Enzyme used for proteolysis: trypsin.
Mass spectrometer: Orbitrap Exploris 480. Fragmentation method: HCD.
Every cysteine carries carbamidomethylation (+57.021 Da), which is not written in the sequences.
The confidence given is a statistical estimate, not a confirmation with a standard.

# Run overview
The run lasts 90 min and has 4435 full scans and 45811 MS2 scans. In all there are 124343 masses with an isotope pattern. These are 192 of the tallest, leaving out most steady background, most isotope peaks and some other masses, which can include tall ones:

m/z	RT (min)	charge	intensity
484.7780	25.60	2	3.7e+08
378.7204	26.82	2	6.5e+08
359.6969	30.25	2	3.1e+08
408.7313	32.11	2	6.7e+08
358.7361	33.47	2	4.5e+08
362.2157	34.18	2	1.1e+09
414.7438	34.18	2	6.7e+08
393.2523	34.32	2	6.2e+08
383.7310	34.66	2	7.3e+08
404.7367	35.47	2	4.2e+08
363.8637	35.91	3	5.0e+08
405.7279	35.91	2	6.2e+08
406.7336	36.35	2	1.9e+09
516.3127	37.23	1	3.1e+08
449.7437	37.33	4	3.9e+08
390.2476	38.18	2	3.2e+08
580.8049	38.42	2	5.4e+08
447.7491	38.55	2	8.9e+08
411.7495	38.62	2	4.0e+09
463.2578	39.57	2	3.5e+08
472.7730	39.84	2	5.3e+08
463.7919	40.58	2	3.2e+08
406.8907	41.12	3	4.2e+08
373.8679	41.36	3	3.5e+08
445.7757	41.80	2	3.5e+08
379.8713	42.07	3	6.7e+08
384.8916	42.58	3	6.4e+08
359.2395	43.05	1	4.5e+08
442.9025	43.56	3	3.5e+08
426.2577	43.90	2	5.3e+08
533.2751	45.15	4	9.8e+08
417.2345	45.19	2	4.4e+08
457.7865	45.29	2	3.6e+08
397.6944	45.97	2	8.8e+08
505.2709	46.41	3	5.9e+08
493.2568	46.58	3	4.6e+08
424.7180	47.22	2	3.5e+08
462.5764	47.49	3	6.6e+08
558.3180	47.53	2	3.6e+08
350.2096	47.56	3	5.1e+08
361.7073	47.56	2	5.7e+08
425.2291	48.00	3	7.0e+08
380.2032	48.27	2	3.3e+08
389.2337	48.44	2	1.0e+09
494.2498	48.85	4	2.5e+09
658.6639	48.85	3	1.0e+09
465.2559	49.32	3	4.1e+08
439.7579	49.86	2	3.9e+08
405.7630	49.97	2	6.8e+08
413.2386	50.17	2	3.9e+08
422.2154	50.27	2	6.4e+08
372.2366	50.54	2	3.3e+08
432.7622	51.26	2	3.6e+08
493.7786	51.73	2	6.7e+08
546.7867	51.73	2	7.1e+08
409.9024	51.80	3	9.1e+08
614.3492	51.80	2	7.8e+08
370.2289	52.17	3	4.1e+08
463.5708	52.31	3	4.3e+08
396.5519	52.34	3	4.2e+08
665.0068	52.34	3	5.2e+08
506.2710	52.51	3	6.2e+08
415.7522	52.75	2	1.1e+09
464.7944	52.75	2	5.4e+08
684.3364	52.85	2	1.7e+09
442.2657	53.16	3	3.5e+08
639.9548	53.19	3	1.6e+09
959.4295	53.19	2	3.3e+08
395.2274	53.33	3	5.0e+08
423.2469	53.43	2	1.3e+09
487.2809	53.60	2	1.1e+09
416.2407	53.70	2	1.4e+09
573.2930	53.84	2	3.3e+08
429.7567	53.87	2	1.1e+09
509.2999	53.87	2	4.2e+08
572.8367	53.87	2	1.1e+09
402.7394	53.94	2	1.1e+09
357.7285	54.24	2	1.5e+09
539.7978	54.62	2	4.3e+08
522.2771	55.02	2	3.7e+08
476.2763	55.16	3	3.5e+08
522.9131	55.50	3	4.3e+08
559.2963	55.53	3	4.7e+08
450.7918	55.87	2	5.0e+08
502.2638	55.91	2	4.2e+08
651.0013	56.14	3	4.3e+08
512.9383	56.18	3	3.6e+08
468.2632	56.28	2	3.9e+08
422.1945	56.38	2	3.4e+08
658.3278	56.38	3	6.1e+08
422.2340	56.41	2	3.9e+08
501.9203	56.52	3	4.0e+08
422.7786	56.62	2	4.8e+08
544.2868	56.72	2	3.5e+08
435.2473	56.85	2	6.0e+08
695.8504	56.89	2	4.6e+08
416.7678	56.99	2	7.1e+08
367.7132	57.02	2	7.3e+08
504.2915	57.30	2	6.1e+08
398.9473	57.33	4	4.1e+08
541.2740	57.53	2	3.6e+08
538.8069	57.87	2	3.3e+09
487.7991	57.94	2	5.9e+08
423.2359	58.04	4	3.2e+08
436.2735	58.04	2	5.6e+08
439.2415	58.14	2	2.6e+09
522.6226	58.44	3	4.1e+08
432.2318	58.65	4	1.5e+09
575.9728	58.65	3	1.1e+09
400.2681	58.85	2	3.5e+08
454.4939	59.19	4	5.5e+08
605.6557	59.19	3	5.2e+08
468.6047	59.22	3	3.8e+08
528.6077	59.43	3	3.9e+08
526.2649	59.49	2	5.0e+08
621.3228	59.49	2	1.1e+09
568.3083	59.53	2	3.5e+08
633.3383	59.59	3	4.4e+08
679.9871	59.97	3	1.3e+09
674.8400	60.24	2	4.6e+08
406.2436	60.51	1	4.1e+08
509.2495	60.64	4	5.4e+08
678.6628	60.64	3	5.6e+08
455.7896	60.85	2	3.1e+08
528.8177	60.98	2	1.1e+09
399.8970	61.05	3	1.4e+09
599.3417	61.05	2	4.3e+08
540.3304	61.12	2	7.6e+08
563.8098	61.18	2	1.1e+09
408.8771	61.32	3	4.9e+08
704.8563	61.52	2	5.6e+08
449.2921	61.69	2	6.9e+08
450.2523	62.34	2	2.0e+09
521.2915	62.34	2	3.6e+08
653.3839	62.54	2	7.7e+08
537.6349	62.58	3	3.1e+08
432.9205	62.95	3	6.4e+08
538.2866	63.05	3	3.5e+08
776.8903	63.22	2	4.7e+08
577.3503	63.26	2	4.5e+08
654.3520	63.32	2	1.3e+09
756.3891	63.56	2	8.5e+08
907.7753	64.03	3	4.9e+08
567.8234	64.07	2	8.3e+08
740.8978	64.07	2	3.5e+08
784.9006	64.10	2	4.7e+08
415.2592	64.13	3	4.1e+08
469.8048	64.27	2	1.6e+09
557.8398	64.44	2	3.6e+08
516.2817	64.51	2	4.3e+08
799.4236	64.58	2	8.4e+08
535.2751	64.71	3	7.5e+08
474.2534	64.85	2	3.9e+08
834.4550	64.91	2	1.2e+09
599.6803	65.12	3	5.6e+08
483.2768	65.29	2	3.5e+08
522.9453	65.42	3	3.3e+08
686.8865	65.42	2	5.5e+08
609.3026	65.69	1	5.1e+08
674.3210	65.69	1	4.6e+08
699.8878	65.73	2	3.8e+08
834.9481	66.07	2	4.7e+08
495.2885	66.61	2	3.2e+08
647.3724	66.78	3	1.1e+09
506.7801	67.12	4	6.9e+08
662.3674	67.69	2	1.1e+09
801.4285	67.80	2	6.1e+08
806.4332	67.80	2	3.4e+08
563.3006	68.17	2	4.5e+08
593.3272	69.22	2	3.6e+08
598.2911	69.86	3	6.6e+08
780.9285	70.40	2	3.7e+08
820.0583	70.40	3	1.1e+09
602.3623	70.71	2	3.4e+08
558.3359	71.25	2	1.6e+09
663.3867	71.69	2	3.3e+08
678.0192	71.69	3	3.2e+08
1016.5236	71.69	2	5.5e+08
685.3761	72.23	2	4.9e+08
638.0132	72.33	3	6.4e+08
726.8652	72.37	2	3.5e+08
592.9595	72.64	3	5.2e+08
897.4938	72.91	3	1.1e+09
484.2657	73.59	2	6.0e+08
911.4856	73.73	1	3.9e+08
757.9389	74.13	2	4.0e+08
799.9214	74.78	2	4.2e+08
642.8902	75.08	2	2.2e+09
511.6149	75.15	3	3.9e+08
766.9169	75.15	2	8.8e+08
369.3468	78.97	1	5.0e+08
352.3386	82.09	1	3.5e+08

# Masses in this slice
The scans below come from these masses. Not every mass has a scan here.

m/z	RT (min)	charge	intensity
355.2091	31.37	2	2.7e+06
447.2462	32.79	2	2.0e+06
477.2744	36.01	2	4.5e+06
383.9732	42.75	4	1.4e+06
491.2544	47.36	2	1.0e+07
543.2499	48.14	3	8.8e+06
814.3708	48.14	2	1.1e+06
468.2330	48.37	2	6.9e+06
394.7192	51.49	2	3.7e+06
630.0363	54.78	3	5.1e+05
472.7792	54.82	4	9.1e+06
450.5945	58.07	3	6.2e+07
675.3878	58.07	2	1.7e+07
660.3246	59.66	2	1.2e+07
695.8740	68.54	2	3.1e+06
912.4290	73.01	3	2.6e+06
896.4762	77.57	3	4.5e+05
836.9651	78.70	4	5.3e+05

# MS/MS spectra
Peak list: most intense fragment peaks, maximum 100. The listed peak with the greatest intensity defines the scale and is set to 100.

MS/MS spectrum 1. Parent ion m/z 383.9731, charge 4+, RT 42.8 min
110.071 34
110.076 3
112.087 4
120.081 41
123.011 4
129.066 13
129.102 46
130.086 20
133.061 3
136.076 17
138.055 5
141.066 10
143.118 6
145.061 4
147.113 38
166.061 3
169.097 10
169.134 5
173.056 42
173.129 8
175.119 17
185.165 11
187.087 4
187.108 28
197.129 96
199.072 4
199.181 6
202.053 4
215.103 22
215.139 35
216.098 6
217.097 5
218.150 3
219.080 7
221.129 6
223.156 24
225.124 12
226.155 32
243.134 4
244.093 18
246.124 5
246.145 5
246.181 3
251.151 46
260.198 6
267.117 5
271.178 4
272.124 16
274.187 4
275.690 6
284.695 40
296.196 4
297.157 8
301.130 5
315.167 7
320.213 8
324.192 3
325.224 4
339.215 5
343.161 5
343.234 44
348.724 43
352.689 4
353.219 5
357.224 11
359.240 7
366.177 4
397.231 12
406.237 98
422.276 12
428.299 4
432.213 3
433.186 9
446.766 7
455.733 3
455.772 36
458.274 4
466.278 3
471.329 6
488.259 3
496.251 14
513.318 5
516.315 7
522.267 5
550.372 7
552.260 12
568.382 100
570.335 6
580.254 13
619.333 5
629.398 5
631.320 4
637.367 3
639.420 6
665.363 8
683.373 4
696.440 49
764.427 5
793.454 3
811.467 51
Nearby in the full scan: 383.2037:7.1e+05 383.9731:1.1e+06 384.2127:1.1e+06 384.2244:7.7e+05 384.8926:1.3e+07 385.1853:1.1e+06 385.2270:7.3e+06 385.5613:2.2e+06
Interpretation: no peptide assigned
A peptide near this m/z would explain some peaks: ELVDGAPKPVK [z=3] - 147.113 -> y1, 243.134 -> b2, 246.181 -> y2, 343.234 -> y3, 471.329 -> y4, 568.382 -> y5, 639.420 -> y6, 696.440 -> y7, 811.467 -> y8

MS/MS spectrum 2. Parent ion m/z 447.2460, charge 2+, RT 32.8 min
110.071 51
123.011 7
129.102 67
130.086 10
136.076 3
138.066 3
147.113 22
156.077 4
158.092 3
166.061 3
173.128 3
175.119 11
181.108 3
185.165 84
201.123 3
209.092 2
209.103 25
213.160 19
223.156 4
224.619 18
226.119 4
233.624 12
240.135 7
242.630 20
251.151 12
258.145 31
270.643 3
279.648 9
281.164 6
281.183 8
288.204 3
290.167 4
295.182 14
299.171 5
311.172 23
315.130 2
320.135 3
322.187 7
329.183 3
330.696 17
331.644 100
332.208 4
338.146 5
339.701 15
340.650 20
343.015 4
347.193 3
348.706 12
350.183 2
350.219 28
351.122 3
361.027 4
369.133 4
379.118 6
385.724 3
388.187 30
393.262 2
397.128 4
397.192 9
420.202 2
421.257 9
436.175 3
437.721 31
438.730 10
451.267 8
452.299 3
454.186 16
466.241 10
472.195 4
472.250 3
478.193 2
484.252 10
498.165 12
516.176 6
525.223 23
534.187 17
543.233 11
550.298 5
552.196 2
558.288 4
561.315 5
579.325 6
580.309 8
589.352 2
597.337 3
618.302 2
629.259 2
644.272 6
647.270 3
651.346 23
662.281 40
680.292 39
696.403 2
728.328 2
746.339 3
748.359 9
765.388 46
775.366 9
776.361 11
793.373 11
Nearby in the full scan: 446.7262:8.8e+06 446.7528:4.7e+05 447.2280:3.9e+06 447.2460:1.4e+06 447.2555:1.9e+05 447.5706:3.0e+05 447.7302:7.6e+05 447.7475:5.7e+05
Interpretation: KNAEYLR [very likely]
Matched peaks: 136.076 -> imm Y, 158.092 -> y1-NH3, 175.119 -> y1, 226.119 -> b2-NH3, 288.204 -> y2, 438.730 -> precursor-NH3++, 451.267 -> y3, 580.309 -> y4, 651.346 -> y5, 748.359 -> y6-NH3, 765.388 -> y6

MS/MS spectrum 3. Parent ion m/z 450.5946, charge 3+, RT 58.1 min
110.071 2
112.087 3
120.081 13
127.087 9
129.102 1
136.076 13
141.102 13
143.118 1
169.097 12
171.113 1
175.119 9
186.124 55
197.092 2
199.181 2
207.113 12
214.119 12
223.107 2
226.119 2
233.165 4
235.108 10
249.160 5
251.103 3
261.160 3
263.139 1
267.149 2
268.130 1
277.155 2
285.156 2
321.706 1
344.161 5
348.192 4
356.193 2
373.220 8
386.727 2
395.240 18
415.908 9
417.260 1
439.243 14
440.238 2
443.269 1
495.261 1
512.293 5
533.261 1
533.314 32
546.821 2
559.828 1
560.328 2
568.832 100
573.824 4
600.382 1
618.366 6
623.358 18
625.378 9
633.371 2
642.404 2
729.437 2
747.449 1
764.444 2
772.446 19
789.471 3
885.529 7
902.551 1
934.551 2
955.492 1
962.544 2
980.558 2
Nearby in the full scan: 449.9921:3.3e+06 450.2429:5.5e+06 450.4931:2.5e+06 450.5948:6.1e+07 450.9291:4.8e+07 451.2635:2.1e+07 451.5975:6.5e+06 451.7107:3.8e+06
Interpretation: NVAYIFIRPTR [near certain]
Matched peaks: 112.087 -> imm R-NH3, 120.081 -> imm F, 136.076 -> imm Y, 143.118 -> internal VA-CO, 171.113 -> internal VA, 175.119 -> y1, 186.124 -> a2, 197.092 -> b2-NH3, 207.113 -> internal AY-CO, 214.119 -> b2, 233.165 -> internal IF-CO, 235.108 -> internal AY, 249.160 -> internal YI-CO, 261.160 -> internal IF, 267.149 -> b3-H2O, 268.130 -> b3-NH3, 277.155 -> internal YI, 285.156 -> b3, 321.706 -> y5++, 348.192 -> internal AYI, 356.193 -> y3-NH3, 373.220 -> y3, 386.727 -> y6-NH3++, 395.240 -> y6++, 417.260 -> internal FIR, 443.269 -> y7-NH3++, 495.261 -> internal AYIF, 512.293 -> y4-NH3, 533.314 -> y8++, 559.828 -> y9-H2O++, 560.328 -> y9-H2O++ iso1, 568.832 -> y9++, 618.366 -> y10++, 625.378 -> y5-NH3, 642.404 -> y5, 772.446 -> y6-NH3, 789.471 -> y6, 885.529 -> y7-NH3, 902.551 -> y7

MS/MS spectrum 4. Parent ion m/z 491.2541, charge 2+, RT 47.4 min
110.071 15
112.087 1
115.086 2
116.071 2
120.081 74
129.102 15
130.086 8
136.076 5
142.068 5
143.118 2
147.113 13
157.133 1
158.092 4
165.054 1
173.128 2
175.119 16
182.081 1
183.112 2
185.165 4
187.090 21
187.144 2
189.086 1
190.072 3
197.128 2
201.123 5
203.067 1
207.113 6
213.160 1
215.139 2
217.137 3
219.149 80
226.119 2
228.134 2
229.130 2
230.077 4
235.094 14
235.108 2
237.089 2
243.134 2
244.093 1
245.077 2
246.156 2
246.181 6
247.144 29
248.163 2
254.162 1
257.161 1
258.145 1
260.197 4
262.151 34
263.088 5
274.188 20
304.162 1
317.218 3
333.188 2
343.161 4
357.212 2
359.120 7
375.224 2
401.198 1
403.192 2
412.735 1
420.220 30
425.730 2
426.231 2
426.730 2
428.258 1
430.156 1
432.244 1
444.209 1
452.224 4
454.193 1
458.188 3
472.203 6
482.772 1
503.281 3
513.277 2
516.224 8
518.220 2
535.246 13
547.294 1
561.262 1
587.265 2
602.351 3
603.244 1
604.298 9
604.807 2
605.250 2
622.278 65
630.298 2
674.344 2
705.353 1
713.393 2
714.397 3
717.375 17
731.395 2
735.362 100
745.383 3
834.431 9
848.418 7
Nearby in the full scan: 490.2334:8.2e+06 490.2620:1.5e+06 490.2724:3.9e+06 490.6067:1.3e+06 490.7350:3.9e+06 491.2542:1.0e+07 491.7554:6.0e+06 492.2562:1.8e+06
Interpretation: FVISDSSAR [near certain]
Matched peaks: 112.087 -> imm R-NH3, 120.081 -> imm F, 158.092 -> y1-NH3, 173.128 -> internal IS-CO, 175.119 -> y1, 183.112 -> internal IS-H2O, 185.165 -> internal VI-CO, 201.123 -> internal IS, 203.067 -> internal SD, 213.160 -> internal VI, 219.149 -> a2, 229.130 -> b2-H2O, 246.156 -> y2, 247.144 -> b2, 333.188 -> y3, 403.192 -> y4-NH3, 420.220 -> y4, 518.220 -> y5-NH3, 535.246 -> y5, 605.250 -> y6-NH3, 622.278 -> y6, 735.362 -> y7, 834.431 -> y8

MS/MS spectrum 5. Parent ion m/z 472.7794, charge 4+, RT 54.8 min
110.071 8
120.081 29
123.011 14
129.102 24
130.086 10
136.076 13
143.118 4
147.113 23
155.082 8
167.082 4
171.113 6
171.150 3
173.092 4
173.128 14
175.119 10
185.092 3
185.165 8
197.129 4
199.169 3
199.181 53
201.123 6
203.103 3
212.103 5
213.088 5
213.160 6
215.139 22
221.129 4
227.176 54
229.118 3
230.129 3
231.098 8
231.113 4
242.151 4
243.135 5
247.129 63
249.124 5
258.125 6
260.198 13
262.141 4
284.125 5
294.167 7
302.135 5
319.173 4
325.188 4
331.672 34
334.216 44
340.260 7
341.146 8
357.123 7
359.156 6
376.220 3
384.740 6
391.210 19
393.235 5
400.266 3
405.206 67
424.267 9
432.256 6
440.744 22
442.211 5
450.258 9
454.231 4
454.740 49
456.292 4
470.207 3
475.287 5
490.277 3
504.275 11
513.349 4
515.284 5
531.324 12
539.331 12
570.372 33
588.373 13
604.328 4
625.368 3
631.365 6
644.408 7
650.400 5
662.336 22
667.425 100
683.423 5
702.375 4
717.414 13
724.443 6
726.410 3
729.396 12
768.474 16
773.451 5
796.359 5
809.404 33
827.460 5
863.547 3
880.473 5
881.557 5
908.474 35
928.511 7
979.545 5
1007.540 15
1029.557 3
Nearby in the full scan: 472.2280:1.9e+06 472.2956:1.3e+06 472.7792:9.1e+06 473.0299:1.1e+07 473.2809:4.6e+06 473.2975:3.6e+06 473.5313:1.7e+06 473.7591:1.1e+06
Interpretation: RHVGPDFVVITPGIRPK [near certain]
Matched peaks: 110.071 -> imm H, 120.081 -> imm F, 129.102 -> y1-H2O, 130.086 -> y1-NH3, 143.118 -> internal GI-CO, 147.113 -> y1, 155.082 -> internal GP, 171.113 -> internal GI, 185.092 -> internal PD-CO, 185.165 -> internal VI-CO, 197.129 -> internal IT-H2O, 213.088 -> internal PD, 213.160 -> internal VI, 215.139 -> internal IT, 294.167 -> b2, 331.672 -> b6++, 334.216 -> y6++, 384.740 -> y7++, 391.210 -> internal HVGP, 393.235 -> b3, 400.266 -> y3, 405.206 -> b7++, 424.267 -> internal PGIR, 450.258 -> b4, 454.740 -> b8++, 504.275 -> b9++, 513.349 -> y4, 570.372 -> y5, 650.400 -> y6-NH3, 662.336 -> b6, 667.425 -> y6, 768.474 -> y7, 809.404 -> b7, 863.547 -> y8-H2O, 880.473 -> a8, 881.557 -> y8, 908.474 -> b8, 979.545 -> a9, 1007.540 -> b9
Another precursor seems to contribute: IEFTTTTHLIDK [z=3] - 243.135 -> b2, 262.141 -> y2, 625.368 -> y5, 726.410 -> y6, 827.460 -> y7, 928.511 -> y8, 1029.557 -> y9

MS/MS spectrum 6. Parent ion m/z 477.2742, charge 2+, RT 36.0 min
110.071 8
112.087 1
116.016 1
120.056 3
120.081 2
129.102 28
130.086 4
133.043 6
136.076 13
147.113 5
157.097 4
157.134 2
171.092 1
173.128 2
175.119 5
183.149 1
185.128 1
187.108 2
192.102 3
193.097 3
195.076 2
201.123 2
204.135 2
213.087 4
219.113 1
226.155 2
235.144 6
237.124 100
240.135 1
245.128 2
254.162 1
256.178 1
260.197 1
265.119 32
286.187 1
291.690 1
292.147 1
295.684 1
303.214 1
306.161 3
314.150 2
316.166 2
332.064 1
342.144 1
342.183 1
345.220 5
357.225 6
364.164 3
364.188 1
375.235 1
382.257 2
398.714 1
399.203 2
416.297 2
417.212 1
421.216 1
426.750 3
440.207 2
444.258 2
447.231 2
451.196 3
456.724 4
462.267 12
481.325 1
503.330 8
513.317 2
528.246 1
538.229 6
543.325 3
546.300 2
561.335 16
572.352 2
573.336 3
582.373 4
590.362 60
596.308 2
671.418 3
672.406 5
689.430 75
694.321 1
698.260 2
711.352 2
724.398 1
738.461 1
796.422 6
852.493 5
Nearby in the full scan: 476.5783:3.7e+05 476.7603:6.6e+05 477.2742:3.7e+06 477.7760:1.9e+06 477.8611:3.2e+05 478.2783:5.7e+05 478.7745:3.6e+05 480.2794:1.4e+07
Interpretation: TYVSSIRK [near certain]
Matched peaks: 112.087 -> imm R-NH3, 129.102 -> y1-H2O, 130.086 -> y1-NH3, 136.076 -> imm Y, 147.113 -> y1, 173.128 -> internal SI-CO, 187.108 -> internal VS, 201.123 -> internal SI, 237.124 -> a2, 265.119 -> b2, 286.187 -> y2-NH3, 295.684 -> y5++, 303.214 -> y2, 345.220 -> y6++, 357.225 -> internal SIR, 364.188 -> b3, 416.297 -> y3, 426.750 -> y7++, 444.258 -> internal SSIR, 503.330 -> y4, 572.352 -> y5-H2O, 573.336 -> y5-NH3, 590.362 -> y5, 671.418 -> y6-H2O, 672.406 -> y6-NH3, 689.430 -> y6, 852.493 -> y7

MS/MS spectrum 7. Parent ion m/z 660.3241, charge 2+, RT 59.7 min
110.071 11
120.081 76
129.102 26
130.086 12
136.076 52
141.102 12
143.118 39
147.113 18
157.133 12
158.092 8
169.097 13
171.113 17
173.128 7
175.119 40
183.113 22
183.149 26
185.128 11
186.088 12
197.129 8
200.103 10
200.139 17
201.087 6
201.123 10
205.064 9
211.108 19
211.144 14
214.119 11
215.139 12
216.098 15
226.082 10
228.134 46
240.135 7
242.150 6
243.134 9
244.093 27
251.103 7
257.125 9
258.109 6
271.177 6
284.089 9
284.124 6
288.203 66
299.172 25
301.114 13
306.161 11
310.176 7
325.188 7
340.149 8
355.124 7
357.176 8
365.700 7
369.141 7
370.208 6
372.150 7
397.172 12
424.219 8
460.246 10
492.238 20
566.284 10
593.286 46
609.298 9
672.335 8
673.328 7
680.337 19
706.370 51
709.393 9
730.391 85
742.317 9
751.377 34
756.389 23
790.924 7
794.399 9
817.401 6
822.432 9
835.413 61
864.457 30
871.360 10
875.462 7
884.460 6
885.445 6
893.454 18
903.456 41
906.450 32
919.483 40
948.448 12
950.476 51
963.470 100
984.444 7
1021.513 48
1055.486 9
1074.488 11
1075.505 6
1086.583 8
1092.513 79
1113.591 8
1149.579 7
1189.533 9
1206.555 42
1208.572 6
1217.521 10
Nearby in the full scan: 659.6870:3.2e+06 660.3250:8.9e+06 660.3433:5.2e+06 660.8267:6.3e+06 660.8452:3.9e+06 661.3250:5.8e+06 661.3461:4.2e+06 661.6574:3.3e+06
Interpretation: INEGAELTWMR [near certain]
Matched peaks: 158.092 -> y1-NH3, 175.119 -> y1, 200.139 -> a2, 211.108 -> b2-NH3, 228.134 -> b2, 258.109 -> internal EGA, 301.114 -> internal NEG, 306.161 -> y2, 340.149 -> b3-NH3, 357.176 -> b3, 372.150 -> internal NEGA, 397.172 -> b4-NH3, 492.238 -> y3, 593.286 -> y4, 706.370 -> y5, 817.401 -> y6-H2O, 835.413 -> y6, 906.450 -> y7, 963.470 -> y8, 1092.513 -> y9, 1189.533 -> y10-NH3, 1206.555 -> y10

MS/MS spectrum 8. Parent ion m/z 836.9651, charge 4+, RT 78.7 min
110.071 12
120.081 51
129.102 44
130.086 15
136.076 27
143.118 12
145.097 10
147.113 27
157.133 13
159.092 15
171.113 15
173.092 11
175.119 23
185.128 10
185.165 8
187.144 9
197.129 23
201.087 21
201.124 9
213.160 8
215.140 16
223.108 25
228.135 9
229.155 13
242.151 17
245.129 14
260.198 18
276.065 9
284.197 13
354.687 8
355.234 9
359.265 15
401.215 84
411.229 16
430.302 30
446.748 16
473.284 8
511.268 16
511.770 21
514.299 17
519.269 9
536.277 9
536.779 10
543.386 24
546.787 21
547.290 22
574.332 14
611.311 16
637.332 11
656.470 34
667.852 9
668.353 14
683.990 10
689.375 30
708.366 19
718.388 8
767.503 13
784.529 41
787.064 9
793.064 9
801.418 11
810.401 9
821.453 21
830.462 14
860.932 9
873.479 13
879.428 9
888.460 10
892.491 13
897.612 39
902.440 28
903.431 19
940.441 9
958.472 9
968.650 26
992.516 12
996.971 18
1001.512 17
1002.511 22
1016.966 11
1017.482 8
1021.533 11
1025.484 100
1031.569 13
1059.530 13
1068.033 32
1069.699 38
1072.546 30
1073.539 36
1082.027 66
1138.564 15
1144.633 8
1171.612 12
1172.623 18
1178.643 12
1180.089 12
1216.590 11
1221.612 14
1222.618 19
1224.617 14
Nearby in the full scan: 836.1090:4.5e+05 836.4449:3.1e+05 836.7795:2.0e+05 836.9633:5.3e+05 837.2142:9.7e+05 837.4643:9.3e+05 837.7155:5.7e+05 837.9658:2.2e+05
Interpretation: LGGEQSGHIIFLDHNTTGDGLLTALQLLAVLK [near certain]
Matched peaks: 110.071 -> imm H, 120.081 -> imm F, 129.102 -> y1-H2O, 130.086 -> y1-NH3, 143.118 -> a2, 147.113 -> y1, 171.113 -> b2, 228.135 -> b3, 260.198 -> y2, 284.197 -> internal GLL, 355.234 -> internal LQL, 359.265 -> y3, 430.302 -> y4, 543.386 -> y5, 656.470 -> y6, 683.990 -> b20+++, 767.503 -> y7-NH3, 784.529 -> y7, 793.064 -> b23+++, 879.428 -> b9, 897.612 -> y8, 902.440 -> b17-NH3++, 968.650 -> y9, 992.516 -> b10, 996.971 -> b19++, 1016.966 -> b20-NH3++, 1025.484 -> b20++, 1069.699 -> y10, 1082.027 -> b21++, 1138.564 -> b22++, 1180.089 -> b23-H2O++, 1224.617 -> b24++

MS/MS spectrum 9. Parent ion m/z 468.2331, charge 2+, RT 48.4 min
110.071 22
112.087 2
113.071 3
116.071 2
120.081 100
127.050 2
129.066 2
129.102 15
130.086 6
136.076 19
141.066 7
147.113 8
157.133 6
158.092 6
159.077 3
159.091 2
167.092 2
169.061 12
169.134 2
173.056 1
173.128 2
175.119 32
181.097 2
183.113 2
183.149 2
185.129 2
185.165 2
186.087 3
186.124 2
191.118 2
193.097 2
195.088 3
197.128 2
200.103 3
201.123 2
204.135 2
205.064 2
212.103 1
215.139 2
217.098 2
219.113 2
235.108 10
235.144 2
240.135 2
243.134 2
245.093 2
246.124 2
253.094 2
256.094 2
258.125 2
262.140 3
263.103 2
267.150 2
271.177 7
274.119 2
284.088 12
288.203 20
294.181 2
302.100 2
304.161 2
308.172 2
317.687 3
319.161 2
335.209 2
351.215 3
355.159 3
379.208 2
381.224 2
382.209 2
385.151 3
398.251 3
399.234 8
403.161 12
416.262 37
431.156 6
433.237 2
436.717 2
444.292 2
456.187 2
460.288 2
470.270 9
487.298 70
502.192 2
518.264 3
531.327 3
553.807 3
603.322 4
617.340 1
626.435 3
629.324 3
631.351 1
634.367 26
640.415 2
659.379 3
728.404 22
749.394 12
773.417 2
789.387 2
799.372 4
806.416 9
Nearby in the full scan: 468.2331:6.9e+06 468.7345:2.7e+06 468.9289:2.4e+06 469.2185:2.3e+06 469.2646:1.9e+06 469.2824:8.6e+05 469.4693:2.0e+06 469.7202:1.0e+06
Interpretation: EGDFAQLR [near certain]
Matched peaks: 112.087 -> imm R-NH3, 120.081 -> imm F, 158.092 -> y1-NH3, 159.077 -> a2, 169.061 -> b2-H2O, 173.056 -> internal GD, 175.119 -> y1, 191.118 -> internal FA-CO, 200.103 -> internal AQ, 219.113 -> internal FA, 235.108 -> internal DF-CO, 263.103 -> internal DF, 271.177 -> y2-NH3, 284.088 -> b3-H2O, 288.203 -> y2, 302.100 -> b3, 317.687 -> y5++, 398.251 -> y3-H2O, 399.234 -> y3-NH3, 416.262 -> y3, 431.156 -> b4-H2O, 470.270 -> y4-NH3, 487.298 -> y4, 502.192 -> b5-H2O, 617.340 -> y5-NH3, 634.367 -> y5, 749.394 -> y6, 789.387 -> y7-NH3, 806.416 -> y7

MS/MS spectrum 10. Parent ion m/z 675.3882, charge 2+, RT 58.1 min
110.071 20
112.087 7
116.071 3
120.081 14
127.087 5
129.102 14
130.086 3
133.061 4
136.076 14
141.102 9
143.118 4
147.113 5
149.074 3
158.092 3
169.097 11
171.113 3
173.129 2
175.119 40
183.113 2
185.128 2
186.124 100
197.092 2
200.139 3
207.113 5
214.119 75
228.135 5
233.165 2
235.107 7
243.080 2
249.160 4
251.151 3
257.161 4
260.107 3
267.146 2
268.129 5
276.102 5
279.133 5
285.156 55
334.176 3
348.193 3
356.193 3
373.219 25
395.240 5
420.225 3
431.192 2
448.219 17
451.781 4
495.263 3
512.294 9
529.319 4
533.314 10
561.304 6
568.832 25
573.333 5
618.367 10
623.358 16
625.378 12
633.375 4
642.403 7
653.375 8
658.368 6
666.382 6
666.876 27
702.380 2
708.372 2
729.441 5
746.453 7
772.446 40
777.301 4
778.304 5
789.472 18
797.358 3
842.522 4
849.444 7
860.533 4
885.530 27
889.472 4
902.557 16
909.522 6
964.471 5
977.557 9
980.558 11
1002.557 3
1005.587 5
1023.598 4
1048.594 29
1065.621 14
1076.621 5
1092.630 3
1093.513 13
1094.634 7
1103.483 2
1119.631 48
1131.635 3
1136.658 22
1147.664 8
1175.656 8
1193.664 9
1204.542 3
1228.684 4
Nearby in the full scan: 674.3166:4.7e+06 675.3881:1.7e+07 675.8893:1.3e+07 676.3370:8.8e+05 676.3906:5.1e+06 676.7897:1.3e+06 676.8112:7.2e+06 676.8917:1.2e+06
The same neutral mass as scan 3, in a different charge state and at about the same time. The peaks in common include that scan's y3, y5, y6, y6++, y7, y8++, y9++ and y10++.
Interpretation: NVAYIFIRPTR [near certain]
Matched peaks: 112.087 -> imm R-NH3, 120.081 -> imm F, 136.076 -> imm Y, 143.118 -> internal VA-CO, 158.092 -> y1-NH3, 171.113 -> internal VA, 175.119 -> y1, 186.124 -> a2, 197.092 -> b2-NH3, 207.113 -> internal AY-CO, 214.119 -> b2, 235.107 -> internal AY, 257.161 -> a3, 267.146 -> b3-H2O, 268.129 -> b3-NH3, 285.156 -> b3, 334.176 -> internal VAY, 348.193 -> internal AYI, 356.193 -> y3-NH3, 373.219 -> y3, 395.240 -> y6++, 420.225 -> a4, 431.192 -> b4-NH3, 448.219 -> b4, 451.781 -> y7++, 495.263 -> internal AYIF, 512.294 -> y4-NH3, 529.319 -> y4, 533.314 -> y8++, 561.304 -> b5, 568.832 -> y9++, 618.367 -> y10++, 625.378 -> y5-NH3, 642.403 -> y5, 666.382 -> precursor-H2O++, 666.876 -> precursor-NH3++, 708.372 -> b6, 772.446 -> y6-NH3, 789.472 -> y6, 885.530 -> y7-NH3, 902.557 -> y7, 977.557 -> b8, 1048.594 -> y8-NH3, 1065.621 -> y8, 1119.631 -> y9-NH3, 1136.658 -> y9, 1147.664 -> a10, 1175.656 -> b10

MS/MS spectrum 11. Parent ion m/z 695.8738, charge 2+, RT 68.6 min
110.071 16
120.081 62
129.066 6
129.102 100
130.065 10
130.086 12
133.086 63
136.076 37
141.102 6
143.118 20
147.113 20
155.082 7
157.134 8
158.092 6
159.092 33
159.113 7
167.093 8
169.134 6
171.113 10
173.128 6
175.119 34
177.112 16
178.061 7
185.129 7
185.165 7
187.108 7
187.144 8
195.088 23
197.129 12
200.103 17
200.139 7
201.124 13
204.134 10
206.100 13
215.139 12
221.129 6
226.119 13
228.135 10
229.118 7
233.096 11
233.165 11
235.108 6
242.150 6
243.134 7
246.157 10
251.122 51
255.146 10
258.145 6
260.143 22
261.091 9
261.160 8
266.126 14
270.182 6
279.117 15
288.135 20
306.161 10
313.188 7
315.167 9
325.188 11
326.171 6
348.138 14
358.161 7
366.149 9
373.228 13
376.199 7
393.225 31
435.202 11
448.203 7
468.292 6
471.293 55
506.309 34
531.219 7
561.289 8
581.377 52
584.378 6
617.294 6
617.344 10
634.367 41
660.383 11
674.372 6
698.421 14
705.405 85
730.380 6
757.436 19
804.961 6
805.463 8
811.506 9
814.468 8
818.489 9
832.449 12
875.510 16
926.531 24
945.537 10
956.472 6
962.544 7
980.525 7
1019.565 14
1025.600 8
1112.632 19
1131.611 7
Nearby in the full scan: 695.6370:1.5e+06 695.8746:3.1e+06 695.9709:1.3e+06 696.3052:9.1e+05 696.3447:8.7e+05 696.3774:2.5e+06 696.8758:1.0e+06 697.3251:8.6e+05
Interpretation: MFSVDINLPQVK [near certain]
Matched peaks: 120.081 -> imm F, 129.102 -> y1-H2O, 130.086 -> y1-NH3, 147.113 -> y1, 251.122 -> a2, 279.117 -> b2, 325.188 -> internal NLP, 348.138 -> b3-H2O, 366.149 -> b3, 471.293 -> y4, 584.378 -> y5, 698.421 -> y6, 811.506 -> y7, 926.531 -> y8, 1025.600 -> y9, 1112.632 -> y10

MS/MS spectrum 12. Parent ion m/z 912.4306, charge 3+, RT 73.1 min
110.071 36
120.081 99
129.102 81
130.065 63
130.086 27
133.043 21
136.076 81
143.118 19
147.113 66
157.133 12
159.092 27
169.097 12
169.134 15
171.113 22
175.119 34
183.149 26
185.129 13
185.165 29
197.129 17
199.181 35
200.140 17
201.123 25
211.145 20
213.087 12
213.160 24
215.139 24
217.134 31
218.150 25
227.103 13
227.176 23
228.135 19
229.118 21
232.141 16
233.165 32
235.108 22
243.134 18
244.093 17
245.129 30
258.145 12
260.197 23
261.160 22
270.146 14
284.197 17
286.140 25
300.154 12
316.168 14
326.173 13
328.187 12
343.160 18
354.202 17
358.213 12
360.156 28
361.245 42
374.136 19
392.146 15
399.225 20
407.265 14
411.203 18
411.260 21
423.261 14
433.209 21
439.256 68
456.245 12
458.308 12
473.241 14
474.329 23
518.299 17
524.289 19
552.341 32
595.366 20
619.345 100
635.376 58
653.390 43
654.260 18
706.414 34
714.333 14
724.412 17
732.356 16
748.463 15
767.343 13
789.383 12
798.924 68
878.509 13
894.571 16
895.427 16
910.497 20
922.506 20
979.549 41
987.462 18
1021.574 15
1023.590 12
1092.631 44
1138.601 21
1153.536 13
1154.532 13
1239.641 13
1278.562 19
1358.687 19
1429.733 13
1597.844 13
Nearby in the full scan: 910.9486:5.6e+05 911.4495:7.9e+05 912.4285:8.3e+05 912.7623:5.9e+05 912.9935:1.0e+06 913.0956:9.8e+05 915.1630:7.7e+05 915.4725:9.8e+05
Interpretation: IPFAACEQCTQAGYDLWEHLIGR [near certain]
Matched peaks: 110.071 -> imm H, 120.081 -> imm F, 133.043 -> imm C(cam), 136.076 -> imm Y, 159.092 -> imm W, 175.119 -> y1, 183.149 -> a2, 211.145 -> b2, 232.141 -> y2, 358.213 -> b3, 458.308 -> y4, 595.366 -> y5, 724.412 -> y6, 910.497 -> y7, 1138.601 -> y9, 1358.687 -> y11, 1429.733 -> y12

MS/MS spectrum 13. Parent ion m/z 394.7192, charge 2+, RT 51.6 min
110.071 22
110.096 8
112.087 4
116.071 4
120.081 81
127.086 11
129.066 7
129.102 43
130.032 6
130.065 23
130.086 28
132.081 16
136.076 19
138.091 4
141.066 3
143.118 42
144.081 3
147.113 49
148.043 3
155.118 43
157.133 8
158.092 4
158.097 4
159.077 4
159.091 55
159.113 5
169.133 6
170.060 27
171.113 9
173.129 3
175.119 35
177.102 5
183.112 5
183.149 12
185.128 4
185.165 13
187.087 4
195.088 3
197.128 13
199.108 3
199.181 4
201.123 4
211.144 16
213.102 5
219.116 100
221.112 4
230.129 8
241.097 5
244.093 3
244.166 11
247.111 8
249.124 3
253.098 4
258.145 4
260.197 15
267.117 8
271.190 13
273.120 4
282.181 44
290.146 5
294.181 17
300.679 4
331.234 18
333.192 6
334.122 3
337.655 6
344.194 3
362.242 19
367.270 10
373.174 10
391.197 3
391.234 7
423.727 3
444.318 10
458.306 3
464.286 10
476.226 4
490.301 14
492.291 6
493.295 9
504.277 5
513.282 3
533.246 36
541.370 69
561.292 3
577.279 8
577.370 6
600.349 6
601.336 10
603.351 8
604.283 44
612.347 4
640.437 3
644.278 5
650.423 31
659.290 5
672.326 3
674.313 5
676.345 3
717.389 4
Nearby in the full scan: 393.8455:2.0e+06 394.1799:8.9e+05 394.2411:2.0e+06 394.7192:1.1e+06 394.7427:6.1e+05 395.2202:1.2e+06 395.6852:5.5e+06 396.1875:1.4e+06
Interpretation: AGDVLWK [toss-up]
Matched peaks: 129.066 -> b2, 129.102 -> y1-H2O, 130.086 -> y1-NH3, 147.113 -> y1, 159.091 -> imm W, 244.093 -> b3, 333.192 -> y2, 717.389 -> y6

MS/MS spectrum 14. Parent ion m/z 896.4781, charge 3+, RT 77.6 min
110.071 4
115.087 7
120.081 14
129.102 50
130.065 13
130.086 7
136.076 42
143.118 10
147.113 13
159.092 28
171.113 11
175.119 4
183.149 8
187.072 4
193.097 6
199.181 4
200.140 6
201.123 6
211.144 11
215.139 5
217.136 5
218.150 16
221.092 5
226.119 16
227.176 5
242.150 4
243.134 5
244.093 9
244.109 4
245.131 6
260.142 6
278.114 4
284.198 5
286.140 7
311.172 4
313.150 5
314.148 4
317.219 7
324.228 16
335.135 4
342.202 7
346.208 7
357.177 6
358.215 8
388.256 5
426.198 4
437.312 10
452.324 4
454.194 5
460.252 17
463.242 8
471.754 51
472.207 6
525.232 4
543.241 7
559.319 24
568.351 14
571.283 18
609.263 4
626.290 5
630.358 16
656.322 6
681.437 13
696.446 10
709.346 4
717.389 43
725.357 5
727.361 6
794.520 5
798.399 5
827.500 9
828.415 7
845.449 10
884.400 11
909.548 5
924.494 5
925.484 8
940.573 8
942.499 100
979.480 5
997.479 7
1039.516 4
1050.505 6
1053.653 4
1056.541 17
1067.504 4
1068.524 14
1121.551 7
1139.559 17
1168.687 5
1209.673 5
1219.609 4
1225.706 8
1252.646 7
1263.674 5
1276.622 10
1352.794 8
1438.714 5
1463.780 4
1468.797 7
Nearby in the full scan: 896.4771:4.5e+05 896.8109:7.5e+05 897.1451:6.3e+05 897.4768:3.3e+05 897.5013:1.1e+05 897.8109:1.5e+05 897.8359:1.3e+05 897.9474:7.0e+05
Interpretation: MKPLLLMILDGWGYNPQSAGNAVAK [near certain]
Matched peaks: 129.102 -> y1-H2O, 130.086 -> y1-NH3, 136.076 -> imm Y, 143.118 -> internal AV-CO, 147.113 -> y1, 159.092 -> imm W, 171.113 -> internal AV, 183.149 -> internal PL-CO, 193.097 -> internal GY-CO, 199.181 -> internal LL-CO, 200.140 -> y2-H2O, 201.123 -> y2-NH3, 211.144 -> internal PL, 217.136 -> internal LM-CO, 218.150 -> y2, 221.092 -> internal GY, 226.119 -> internal PQ, 227.176 -> internal LL, 242.150 -> internal AVA, 244.109 -> internal GW, 245.131 -> internal LM, 260.142 -> b2, 278.114 -> internal YN, 286.140 -> internal LDG, 313.150 -> internal PQS, 314.148 -> internal AGNA, 317.219 -> y3, 324.228 -> internal PLL, 335.135 -> internal GYN, 342.202 -> internal ILD, 358.215 -> internal LLM, 388.256 -> y4, 437.312 -> internal PLLL, 452.324 -> internal KPLL, 463.242 -> y10-NH3++, 471.754 -> y10++, 559.319 -> y6, 568.351 -> internal PLLLM, 630.358 -> y7, 681.437 -> internal PLLLMI, 696.446 -> b6, 717.389 -> y8, 828.415 -> y9-NH3, 845.449 -> y9, 924.494 -> y10-H2O, 940.573 -> b8, 942.499 -> y10, 1039.516 -> y11-NH3, 1053.653 -> b9, 1056.541 -> y11, 1168.687 -> b10, 1219.609 -> y12, 1225.706 -> b11, 1276.622 -> y13, 1468.797 -> b13

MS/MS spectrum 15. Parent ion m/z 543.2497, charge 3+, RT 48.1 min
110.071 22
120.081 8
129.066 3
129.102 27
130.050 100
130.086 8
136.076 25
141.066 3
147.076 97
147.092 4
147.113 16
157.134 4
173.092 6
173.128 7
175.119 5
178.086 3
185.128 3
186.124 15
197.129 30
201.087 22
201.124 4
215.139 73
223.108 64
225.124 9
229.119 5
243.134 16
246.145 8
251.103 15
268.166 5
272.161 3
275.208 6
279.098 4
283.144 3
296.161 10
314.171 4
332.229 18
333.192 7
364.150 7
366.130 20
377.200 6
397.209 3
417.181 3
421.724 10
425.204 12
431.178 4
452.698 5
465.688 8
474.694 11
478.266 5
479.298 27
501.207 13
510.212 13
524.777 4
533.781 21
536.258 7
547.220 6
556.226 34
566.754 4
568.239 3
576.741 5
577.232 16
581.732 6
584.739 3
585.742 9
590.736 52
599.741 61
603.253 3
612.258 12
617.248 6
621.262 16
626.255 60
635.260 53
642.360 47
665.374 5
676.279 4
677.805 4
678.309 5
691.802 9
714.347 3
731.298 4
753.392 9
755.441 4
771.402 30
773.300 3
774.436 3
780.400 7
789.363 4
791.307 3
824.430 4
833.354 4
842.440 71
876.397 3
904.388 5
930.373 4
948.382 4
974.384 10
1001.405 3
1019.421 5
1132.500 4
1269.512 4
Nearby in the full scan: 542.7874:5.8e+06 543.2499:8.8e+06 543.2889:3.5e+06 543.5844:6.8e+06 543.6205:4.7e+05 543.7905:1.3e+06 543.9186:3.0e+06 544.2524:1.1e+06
Interpretation: SYDLDHQDHSALVQ [near certain]
Matched peaks: 110.071 -> imm H, 129.066 -> y1-H2O, 130.050 -> y1-NH3, 136.076 -> imm Y, 147.076 -> y1, 157.134 -> internal AL-CO, 185.128 -> internal AL, 223.108 -> a2, 229.119 -> y2-NH3, 246.145 -> y2, 251.103 -> b2, 272.161 -> internal SAL, 279.098 -> internal YD, 366.130 -> b3, 547.220 -> b9-H2O++, 556.226 -> b9++, 566.754 -> y10-NH3++, 590.736 -> b10-H2O++, 599.741 -> b10++, 626.255 -> b11-H2O++, 635.260 -> b11++, 691.802 -> b12++, 731.298 -> b6, 974.384 -> b8, 1132.500 -> y10-NH3, 1269.512 -> b11

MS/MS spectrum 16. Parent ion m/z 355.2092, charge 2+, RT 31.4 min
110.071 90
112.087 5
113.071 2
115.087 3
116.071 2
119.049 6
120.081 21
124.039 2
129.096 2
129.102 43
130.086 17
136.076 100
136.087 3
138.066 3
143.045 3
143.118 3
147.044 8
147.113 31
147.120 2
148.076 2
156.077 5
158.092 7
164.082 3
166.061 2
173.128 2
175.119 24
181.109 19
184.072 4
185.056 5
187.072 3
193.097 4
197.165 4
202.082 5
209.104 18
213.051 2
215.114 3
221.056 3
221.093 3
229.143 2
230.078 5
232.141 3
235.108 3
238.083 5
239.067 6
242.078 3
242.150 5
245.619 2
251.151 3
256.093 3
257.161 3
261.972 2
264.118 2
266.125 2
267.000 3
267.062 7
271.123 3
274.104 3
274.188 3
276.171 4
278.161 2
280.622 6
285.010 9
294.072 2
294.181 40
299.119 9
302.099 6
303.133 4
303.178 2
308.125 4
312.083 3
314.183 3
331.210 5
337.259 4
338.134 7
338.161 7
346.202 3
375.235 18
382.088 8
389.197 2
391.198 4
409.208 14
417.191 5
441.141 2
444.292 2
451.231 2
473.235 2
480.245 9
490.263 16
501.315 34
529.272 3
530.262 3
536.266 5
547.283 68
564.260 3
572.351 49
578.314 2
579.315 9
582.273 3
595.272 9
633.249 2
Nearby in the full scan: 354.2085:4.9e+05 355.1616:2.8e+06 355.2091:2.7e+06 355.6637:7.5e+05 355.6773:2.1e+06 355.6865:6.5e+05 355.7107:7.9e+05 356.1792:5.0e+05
Interpretation: HAGLVGR [near certain]
Matched peaks: 110.071 -> imm H, 112.087 -> imm R-NH3, 158.092 -> y1-NH3, 175.119 -> y1, 181.109 -> a2, 209.104 -> b2, 215.114 -> y2-NH3, 232.141 -> y2, 242.150 -> internal AGL, 266.125 -> b3, 314.183 -> y3-NH3, 331.210 -> y3, 346.202 -> precursor-H2O++, 444.292 -> y4, 501.315 -> y5, 572.351 -> y6

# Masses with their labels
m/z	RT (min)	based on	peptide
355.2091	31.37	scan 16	HAGLVGR
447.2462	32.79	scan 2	KNAEYLR
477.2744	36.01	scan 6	TYVSSIRK
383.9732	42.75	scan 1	unlabelled
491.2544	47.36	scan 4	FVISDSSAR
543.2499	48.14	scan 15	SYDLDHQDHSALVQ
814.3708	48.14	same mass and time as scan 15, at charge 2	SYDLDHQDHSALVQ
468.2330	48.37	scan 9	EGDFAQLR
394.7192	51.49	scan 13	AGDVLWK (uncertain)
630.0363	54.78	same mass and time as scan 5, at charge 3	RHVGPDFVVITPGIRPK
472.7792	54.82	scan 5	RHVGPDFVVITPGIRPK
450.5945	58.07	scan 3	NVAYIFIRPTR
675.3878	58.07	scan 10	NVAYIFIRPTR
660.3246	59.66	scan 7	INEGAELTWMR
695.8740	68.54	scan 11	MFSVDINLPQVK
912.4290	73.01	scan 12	IPFAACEQCTQAGYDLWEHLIGR
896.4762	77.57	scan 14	MKPLLLMILDGWGYNPQSAGNAVAK
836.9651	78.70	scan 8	LGGEQSGHIIFLDHNTTGDGLLTALQLLAVLK